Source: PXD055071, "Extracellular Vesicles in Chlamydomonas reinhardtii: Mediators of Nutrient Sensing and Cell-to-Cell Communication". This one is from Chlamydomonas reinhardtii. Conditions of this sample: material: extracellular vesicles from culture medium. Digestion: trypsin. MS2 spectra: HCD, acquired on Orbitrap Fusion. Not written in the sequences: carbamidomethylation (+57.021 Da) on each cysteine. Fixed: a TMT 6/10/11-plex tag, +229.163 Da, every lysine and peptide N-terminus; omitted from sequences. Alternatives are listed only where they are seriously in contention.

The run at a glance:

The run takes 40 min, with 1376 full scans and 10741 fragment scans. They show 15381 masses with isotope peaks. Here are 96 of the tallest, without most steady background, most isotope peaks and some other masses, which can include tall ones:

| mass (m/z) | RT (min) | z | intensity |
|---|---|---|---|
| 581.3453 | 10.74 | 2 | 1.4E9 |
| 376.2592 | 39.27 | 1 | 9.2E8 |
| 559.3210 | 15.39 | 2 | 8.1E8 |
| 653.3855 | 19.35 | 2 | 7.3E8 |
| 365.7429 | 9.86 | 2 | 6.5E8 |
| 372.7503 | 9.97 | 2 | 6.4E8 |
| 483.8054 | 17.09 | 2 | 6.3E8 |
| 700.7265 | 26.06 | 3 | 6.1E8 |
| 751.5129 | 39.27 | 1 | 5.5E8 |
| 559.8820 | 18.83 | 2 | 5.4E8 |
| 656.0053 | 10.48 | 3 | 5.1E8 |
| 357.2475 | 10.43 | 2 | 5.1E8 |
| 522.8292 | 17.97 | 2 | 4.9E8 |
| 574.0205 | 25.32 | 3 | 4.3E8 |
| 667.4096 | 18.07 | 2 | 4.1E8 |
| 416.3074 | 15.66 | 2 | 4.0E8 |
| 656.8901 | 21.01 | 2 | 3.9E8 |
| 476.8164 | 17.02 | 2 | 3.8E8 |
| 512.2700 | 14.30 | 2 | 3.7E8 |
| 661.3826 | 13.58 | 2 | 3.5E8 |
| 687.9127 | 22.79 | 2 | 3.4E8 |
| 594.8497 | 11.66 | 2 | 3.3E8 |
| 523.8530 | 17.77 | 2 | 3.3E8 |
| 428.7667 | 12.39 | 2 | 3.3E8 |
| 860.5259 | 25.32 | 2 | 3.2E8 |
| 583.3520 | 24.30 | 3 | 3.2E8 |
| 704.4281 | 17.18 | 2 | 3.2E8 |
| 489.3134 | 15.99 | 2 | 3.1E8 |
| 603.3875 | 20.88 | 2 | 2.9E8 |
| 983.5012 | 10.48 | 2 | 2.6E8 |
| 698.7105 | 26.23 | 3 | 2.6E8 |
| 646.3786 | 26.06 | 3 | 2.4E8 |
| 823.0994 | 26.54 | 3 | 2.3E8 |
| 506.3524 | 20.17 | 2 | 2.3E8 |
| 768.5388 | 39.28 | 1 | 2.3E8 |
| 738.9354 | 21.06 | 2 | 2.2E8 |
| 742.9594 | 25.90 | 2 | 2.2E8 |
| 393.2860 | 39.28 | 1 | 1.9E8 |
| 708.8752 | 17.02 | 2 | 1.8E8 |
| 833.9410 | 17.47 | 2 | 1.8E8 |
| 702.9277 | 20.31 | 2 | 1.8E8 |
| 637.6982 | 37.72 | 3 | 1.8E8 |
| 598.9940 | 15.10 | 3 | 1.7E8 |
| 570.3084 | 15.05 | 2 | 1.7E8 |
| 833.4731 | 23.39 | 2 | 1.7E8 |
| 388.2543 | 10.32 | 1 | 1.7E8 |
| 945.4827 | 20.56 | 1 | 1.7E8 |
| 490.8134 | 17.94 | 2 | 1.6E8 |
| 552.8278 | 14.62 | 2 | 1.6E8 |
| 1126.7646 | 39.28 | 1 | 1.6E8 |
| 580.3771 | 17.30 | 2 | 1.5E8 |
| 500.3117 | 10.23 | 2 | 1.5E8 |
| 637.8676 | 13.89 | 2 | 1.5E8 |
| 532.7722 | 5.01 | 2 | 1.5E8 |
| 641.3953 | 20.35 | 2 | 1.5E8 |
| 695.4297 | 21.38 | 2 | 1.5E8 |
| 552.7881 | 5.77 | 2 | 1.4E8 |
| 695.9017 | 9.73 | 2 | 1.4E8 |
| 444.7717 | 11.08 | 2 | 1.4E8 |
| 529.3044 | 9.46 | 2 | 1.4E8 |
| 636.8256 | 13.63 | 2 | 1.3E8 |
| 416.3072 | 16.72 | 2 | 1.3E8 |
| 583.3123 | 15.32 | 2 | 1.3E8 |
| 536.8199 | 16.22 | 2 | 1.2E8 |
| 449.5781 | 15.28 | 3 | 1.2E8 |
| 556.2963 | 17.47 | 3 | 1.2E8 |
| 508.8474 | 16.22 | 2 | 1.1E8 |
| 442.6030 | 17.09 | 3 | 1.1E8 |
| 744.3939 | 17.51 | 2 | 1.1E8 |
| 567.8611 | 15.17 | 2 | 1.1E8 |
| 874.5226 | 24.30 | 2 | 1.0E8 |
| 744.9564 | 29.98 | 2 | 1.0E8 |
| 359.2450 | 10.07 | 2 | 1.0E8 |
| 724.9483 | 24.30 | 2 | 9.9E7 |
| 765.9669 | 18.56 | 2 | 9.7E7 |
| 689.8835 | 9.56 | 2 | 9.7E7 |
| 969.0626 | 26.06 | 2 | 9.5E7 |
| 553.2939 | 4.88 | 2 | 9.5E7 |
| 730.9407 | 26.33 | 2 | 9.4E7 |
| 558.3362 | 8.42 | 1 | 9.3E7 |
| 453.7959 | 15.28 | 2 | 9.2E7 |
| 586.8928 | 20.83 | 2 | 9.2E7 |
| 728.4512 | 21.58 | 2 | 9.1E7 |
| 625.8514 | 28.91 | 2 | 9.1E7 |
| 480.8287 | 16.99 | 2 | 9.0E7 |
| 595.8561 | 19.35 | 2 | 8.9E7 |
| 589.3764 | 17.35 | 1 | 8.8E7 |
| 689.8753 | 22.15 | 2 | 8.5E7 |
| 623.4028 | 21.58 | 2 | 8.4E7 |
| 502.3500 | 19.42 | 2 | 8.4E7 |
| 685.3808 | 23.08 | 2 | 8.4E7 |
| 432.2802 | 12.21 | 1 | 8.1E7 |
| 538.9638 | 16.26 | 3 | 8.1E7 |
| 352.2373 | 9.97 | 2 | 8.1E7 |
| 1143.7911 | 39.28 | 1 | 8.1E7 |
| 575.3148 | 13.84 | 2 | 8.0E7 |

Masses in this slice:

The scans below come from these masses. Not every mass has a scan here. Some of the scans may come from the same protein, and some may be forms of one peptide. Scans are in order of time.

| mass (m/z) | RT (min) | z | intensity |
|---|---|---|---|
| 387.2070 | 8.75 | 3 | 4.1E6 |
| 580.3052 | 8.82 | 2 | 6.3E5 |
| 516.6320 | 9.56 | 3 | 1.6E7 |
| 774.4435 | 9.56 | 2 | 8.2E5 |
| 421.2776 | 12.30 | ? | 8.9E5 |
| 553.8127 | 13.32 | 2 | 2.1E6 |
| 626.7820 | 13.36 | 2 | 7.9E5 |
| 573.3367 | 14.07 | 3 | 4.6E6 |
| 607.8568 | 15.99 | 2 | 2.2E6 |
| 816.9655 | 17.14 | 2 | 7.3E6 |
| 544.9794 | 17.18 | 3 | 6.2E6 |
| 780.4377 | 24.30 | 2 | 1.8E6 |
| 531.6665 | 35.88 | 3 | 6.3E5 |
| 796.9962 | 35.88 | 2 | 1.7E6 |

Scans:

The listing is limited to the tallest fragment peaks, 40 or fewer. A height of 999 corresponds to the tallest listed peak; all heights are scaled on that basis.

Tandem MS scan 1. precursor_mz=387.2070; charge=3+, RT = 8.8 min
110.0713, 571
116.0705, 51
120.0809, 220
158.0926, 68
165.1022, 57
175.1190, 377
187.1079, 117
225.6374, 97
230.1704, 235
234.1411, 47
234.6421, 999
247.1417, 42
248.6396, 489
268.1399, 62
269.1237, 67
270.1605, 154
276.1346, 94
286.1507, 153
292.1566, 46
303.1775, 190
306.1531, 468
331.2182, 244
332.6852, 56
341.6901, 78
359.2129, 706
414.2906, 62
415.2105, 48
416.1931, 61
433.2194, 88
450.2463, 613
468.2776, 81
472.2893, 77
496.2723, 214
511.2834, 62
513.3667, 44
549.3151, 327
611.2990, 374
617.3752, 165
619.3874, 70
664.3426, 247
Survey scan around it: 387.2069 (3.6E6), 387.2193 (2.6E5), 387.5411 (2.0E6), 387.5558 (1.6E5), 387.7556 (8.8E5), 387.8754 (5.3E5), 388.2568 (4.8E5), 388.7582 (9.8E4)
Assigned peaks:
- 110.0713: immonium H
- 120.0809: immonium F
- 158.0926: y1-NH3
- 175.1190: y1
- 230.1704: intact tag
- 248.6396: b2^2
- 276.1346: int FQ
- 286.1507: y2-NH3
- 303.1775: y2
- 306.1531: b3^2
- 331.2182: a1
- 359.2129: b1
- 433.2194: y3-NH3
- 450.2463: y3
- 468.2776: a2
- 496.2723: b2
- 549.3151: y4
- 611.2990: b3
- 664.3426: y5
Best hit: EHDVFQR
Estimated confidence: very high, 99%
Runners-up: none in contention

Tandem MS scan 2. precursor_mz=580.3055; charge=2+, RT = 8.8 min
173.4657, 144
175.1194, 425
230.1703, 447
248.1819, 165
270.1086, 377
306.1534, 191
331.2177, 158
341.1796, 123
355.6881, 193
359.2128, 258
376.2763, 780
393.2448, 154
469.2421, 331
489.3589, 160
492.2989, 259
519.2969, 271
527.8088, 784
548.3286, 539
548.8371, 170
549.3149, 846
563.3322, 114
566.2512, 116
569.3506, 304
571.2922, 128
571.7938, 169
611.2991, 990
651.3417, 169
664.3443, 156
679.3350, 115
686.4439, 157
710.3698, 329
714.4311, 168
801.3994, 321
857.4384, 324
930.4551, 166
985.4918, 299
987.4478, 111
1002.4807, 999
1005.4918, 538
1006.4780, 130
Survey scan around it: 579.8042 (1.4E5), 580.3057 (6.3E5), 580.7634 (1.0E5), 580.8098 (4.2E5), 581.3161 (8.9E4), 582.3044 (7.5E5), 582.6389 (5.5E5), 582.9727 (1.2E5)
Same neutral mass as scan 1, at another charge and at about the same time. Recurring here: that scan's b1, b3, y1, y4 and y5.
Assigned peaks:
- 175.1194: y1
- 230.1703: intact tag
- 331.2177: a1
- 355.6881: b4^2
- 359.2128: b1
- 549.3149: y4
- 571.7938: parent-NH3^2
- 611.2991: b3
- 664.3443: y5
- 710.3698: b4
- 801.3994: y6
- 857.4384: b5
- 985.4918: b6
Best hit: EHDVFQR
Estimated confidence: very high, 99%
Runners-up: none in contention

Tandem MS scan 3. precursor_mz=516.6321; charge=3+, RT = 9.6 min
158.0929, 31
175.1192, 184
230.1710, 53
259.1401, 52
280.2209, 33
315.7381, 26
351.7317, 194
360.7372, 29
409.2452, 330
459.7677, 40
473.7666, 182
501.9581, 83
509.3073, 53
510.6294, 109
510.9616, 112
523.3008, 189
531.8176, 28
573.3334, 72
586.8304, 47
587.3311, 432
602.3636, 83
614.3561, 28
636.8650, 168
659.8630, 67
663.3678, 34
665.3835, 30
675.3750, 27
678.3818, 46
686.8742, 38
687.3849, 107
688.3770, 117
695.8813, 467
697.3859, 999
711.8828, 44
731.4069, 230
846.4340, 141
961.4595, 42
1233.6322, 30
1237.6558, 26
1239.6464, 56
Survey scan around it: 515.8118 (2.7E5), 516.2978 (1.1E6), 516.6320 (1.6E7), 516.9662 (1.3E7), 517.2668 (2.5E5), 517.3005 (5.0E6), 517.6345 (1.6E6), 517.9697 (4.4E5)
Assigned peaks:
- 158.0929: y1-NH3
- 175.1192: y1
- 230.1710: intact tag
- 259.1401: y2-NH3
- 351.7317: b2^2
- 409.2452: b3^2
- 473.7666: b4^2
- 510.6294: parent-H2O^3
- 510.9616: parent-NH3^3
- 523.3008: b5^2
- 587.3311: b6^2
- 602.3636: y5
- 636.8650: b7^2
- 678.3818: b8-H2O^2
- 687.3849: b8^2
- 731.4069: y6
- 846.4340: y7
- 961.4595: y8
Best hit: KDDEVQVTR
Estimated confidence: very high, 99%
Runners-up: none in contention

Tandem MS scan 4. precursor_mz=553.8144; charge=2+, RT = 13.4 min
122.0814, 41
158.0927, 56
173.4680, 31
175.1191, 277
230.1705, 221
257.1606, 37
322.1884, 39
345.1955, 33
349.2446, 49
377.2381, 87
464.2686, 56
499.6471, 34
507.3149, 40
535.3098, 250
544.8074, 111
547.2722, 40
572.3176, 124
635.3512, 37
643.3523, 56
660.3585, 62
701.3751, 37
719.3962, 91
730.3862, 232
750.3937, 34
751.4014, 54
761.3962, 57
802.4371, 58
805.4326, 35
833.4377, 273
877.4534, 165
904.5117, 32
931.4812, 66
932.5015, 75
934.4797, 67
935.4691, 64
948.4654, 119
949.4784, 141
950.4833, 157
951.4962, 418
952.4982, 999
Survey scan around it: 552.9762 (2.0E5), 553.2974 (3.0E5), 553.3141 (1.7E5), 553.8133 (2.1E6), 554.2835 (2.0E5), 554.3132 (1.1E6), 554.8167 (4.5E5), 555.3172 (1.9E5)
Assigned peaks:
- 158.0927: y1-NH3
- 175.1191: y1
- 230.1705: intact tag
- 257.1606: y2-NH3
- 349.2446: a1
- 377.2381: b1
- 464.2686: b2
- 507.3149: a3
- 535.3098: b3
- 544.8074: parent-H2O^2
- 572.3176: y5
- 643.3523: y6
- 701.3751: b5-H2O
- 719.3962: b5
- 730.3862: y7
- 833.4377: b6
- 904.5117: a7
- 932.5015: b7
Best hit: FSAPSNVR
Estimated confidence: very high, 99%
Runners-up: none in contention

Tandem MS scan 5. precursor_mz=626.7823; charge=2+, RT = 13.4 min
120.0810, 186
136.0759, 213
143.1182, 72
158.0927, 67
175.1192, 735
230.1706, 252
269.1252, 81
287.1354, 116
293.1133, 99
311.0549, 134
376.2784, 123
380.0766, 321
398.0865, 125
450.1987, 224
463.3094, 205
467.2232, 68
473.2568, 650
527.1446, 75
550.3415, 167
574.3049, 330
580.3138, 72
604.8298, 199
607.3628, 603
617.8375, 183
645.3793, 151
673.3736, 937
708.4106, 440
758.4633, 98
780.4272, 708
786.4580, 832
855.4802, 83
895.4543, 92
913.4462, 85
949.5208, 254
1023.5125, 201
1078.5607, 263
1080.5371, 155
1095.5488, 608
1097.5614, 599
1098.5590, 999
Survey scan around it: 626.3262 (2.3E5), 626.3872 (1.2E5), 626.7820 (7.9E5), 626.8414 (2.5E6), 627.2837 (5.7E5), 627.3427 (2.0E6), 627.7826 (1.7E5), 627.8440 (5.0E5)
Assigned peaks: no assignments
Best hit: no peptide assigned
Some peaks fit a peptide that may have been co-isolated: GADTVIYER (2+), giving y1 175.1192, y3 467.2232, b3 473.2568, b4 574.3049, b5 673.3736, y6 780.4272, b6 786.4580, y7 895.4543, b7 949.5208, b8 1078.5607

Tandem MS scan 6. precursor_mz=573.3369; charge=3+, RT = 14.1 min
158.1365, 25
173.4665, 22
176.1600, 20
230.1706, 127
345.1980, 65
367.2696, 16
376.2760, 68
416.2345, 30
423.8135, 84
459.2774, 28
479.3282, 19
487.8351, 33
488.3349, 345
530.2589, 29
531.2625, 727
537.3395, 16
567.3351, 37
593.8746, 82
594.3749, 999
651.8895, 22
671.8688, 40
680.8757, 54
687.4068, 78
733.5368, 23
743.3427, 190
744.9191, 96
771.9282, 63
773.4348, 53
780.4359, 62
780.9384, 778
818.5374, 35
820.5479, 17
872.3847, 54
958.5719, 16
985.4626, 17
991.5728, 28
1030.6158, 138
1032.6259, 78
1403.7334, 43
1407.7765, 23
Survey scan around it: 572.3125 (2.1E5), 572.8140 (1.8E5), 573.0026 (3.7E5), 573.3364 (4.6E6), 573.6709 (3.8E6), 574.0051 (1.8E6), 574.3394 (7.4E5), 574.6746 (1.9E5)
Assigned peaks:
- 230.1706: intact tag
- 345.1980: b1
- 367.2696: y2^2
- 376.2760: y1
- 416.2345: b2
- 423.8135: y3^2
- 479.3282: y4-H2O^2
- 488.3349: y4^2
- 531.2625: b3
- 537.3395: y5-NH3^2
- 567.3351: parent-H2O^3
- 594.3749: y6^2
- 651.8895: y7^2
- 671.8688: b8^2
- 687.4068: y8^2
- 733.5368: y2
- 743.3427: b5
- 872.3847: b6
- 985.4626: b7
Best hit: DADPDEIKK
Estimated confidence: very high, 99%
Runners-up: none in contention

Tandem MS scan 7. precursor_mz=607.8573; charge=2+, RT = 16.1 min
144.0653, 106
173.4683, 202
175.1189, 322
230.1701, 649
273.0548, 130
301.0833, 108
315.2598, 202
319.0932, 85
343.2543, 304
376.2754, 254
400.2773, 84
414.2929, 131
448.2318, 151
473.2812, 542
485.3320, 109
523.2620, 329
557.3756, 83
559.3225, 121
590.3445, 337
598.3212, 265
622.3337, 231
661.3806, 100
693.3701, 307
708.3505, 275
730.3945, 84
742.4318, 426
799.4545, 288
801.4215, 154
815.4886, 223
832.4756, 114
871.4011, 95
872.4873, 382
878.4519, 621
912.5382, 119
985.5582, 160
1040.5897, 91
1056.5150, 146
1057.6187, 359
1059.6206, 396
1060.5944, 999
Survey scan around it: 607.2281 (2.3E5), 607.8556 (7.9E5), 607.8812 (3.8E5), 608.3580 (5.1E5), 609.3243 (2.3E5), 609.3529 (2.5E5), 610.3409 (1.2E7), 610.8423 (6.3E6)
Assigned peaks:
- 175.1189: y1
- 230.1701: intact tag
- 315.2598: a1
- 343.2543: b1
- 414.2929: b2
- 473.2812: y4
- 485.3320: b3
- 730.3945: y7
- 742.4318: b6
- 799.4545: b7
- 801.4215: y8
- 912.5382: b8
- 1040.5897: b9
Best hit: LAAAADGLQR
Estimated confidence: very high, 99%
Runners-up: none in contention

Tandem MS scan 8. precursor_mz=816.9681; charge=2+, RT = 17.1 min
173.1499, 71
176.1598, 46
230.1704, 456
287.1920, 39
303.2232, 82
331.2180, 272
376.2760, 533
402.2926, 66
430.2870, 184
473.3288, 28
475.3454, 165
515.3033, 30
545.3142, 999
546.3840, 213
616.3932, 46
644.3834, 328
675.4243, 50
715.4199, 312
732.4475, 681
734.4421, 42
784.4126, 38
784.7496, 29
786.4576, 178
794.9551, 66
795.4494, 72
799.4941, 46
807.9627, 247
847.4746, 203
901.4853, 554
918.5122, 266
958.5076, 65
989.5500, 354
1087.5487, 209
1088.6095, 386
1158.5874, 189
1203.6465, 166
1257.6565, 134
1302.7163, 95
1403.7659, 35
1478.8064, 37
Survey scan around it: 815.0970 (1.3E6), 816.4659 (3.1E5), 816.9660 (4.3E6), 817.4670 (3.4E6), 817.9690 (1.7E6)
Assigned peaks:
- 230.1704: intact tag
- 303.2232: a1
- 331.2180: b1
- 376.2760: y1
- 402.2926: a2
- 430.2870: b2
- 475.3454: y2
- 545.3142: b3
- 546.3840: y3
- 644.3834: b4
- 675.4243: y4
- 715.4199: b5
- 732.4475: y5
- 786.4576: b6
- 807.9627: parent-H2O^2
- 847.4746: y6
- 901.4853: b7
- 918.5122: y7
- 958.5076: b8
- 989.5500: y8
- 1087.5487: b9
- 1088.6095: y9
- 1158.5874: b10
- 1203.6465: y10
- 1257.6565: b11
- 1302.7163: y11
Best hit: TVDVAADGEAVK
Estimated confidence: very high, 99%
Runners-up: none in contention

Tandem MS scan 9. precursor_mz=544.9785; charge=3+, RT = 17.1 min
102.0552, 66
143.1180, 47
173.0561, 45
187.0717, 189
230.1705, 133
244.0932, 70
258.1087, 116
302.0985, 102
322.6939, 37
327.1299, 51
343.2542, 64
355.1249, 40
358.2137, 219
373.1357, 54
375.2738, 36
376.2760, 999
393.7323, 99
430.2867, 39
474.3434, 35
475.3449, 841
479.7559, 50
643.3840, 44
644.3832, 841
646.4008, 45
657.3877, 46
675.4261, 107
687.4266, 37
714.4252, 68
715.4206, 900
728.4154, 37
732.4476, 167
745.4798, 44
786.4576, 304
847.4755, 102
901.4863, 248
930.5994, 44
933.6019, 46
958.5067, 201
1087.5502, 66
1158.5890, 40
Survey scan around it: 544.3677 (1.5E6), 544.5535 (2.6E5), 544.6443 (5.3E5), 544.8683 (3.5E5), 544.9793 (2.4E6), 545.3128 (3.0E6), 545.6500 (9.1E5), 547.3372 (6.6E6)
Same neutral mass as scan 8, in a different charge state and at about the same time. The peaks in common include that scan's b8, b9, b10, y1, y2, y4, y5 and y6.
Assigned peaks:
- 102.0552: immonium E
- 173.0561: int DG
- 187.0717: int AD
- 230.1705: intact tag
- 244.0932: int ADG
- 258.1087: int AAD
- 302.0985: int DGE
- 358.2137: y5-NH3^2
- 373.1357: int ADGE
- 376.2760: y1
- 430.2867: b2
- 475.3449: y2
- 644.3832: b4
- 675.4261: y4
- 687.4266: a5
- 715.4206: b5
- 732.4476: y5
- 786.4576: b6
- 847.4755: y6
- 901.4863: b7
- 958.5067: b8
- 1087.5502: b9
- 1158.5890: b10
Best hit: TVDVAADGEAVK
Estimated confidence: very high, 99%
Runners-up: none in contention

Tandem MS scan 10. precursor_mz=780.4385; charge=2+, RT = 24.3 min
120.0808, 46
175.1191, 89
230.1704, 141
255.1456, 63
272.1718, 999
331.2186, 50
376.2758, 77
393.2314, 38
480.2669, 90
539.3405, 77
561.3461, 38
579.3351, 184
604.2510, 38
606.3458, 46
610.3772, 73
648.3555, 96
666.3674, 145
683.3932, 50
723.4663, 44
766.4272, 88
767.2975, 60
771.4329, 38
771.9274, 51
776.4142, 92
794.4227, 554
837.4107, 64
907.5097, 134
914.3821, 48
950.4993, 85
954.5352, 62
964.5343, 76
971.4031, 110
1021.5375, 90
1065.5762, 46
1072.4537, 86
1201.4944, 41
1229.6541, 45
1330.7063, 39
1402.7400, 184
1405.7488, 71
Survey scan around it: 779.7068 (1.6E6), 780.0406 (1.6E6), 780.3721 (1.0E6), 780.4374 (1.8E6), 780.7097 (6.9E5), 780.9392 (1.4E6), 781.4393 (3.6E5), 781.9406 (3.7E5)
Assigned peaks:
- 120.0808: immonium F
- 230.1704: intact tag
- 331.2186: b1
- 376.2758: y1
- 539.3405: y2
- 606.3458: b3
- 610.3772: y3
- 723.4663: y4
- 771.4329: parent-H2O^2
- 771.9274: parent-NH3^2
- 837.4107: b5
- 950.4993: b6
- 954.5352: y6
- 1021.5375: b7
- 1229.6541: y8
Best hit: TFQCALAYK
Estimated confidence: very high, 99%
Runners-up: none in contention

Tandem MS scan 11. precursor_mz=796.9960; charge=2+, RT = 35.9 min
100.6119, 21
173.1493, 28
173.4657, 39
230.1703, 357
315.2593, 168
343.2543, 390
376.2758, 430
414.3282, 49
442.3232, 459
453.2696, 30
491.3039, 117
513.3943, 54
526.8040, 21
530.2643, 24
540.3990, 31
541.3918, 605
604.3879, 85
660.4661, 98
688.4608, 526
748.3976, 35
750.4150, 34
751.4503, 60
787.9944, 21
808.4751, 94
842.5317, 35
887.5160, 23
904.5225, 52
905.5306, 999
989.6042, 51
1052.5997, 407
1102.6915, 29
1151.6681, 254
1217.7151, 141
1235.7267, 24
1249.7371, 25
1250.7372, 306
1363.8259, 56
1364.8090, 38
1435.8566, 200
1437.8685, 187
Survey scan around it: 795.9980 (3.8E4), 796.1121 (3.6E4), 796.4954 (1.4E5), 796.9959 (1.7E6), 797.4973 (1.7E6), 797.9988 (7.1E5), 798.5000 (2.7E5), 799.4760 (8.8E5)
Assigned peaks:
- 230.1703: intact tag
- 315.2593: a1
- 343.2543: b1
- 376.2758: y1
- 414.3282: a2
- 442.3232: b2
- 453.2696: y6^2
- 491.3039: y2
- 513.3943: a3
- 526.8040: y7^2
- 530.2643: int PGFID
- 541.3918: b3
- 604.3879: y3
- 660.4661: a4
- 688.4608: b4
- 751.4503: y4
- 787.9944: parent-H2O^2
- 808.4751: y5
- 842.5317: b6
- 887.5160: y6-H2O
- 905.5306: y6
- 989.6042: b7
- 1052.5997: y7
- 1102.6915: b8
- 1151.6681: y8
- 1217.7151: b9
- 1250.7372: y9
Best hit: IVVFPGFIDK
Estimated confidence: very high, 99%
Runners-up: none in contention

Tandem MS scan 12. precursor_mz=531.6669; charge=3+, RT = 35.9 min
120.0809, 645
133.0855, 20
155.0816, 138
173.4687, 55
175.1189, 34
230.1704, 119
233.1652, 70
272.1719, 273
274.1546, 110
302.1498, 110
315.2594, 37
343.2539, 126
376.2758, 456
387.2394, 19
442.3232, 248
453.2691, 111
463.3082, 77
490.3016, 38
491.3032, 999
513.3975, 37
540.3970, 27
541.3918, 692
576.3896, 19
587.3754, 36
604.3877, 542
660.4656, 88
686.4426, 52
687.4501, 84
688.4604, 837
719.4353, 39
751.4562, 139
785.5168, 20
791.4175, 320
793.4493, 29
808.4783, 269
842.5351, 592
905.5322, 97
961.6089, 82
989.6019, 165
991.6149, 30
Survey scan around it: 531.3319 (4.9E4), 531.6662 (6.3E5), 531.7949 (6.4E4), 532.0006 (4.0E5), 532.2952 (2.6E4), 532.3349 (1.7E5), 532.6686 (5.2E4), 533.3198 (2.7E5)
The same neutral mass as scan 11, at another charge and at about the same time. Shared peaks include scan 11's b7, y1, y2, y3, y4, y5, y6 and y6^2.
Assigned peaks:
- 120.0809: immonium F
- 155.0816: int PG
- 230.1704: intact tag
- 302.1498: int FPG
- 315.2594: a1
- 343.2539: b1
- 376.2758: y1
- 442.3232: b2
- 453.2691: y6^2
- 491.3032: y2
- 513.3975: a3
- 541.3918: b3
- 604.3877: y3
- 660.4656: a4
- 688.4604: b4
- 751.4562: y4
- 785.5168: b5
- 808.4783: y5
- 842.5351: b6
- 905.5322: y6
- 961.6089: a7
- 989.6019: b7
Best hit: IVVFPGFIDK
Estimated confidence: very high, 99%
Runners-up: none in contention

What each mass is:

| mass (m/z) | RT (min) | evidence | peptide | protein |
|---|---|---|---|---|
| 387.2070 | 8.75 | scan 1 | EHDVFQR | DnaJ-like protein (A0A2K3CNY6) |
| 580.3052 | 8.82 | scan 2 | EHDVFQR | DnaJ-like protein (A0A2K3CNY6) |
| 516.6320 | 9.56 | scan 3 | KDDEVQVTR | Uncharacterized protein (A8HMG7) |
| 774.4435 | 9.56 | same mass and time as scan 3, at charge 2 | KDDEVQVTR | Uncharacterized protein (A8HMG7) |
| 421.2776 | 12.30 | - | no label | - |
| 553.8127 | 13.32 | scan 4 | FSAPSNVR | Uncharacterized protein (A8HMG7) |
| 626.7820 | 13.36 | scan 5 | no label | - |
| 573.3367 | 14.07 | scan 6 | DADPDEIKK | DnaJ-like protein (A0A2K3CNY6) |
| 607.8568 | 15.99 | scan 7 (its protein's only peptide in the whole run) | LAAAADGLQR | PKD/REJ-like domain-containing protein (A0A2K3DJN1) (rests on one peptide) |
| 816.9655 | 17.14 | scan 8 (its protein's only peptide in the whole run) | TVDVAADGEAVK | Ribosomal eL28/Mak16 domain-containing protein (A0A2K3D7C4) (rests on one peptide) |
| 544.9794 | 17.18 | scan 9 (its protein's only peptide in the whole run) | TVDVAADGEAVK | Ribosomal eL28/Mak16 domain-containing protein (A0A2K3D7C4) (rests on one peptide) |
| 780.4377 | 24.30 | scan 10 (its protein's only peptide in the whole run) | TFQCALAYK | Ribulose bisphosphate carboxylase/oxygenase activase, chloroplastic (P23489) (rests on one peptide) |
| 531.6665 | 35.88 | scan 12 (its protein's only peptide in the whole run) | IVVFPGFIDK | Fe2OG dioxygenase domain-containing protein (A0A2K3D9F8) (rests on one peptide) |
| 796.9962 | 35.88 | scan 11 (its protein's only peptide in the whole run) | IVVFPGFIDK | Fe2OG dioxygenase domain-containing protein (A0A2K3D9F8) (rests on one peptide) |

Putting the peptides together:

- Scans 1, 2 and 6: 2 peptides of DnaJ-like protein (CHLRE_17g701500v5, A0A2K3CNY6). These scans cover residues 49-57 and 286-292 of its 450 residues.
- Scans 3 and 4: 2 peptides of Uncharacterized protein (CHLRE_01g040000v5, A8HMG7). These scans cover residues 19-26 and 51-59 of its 145 residues.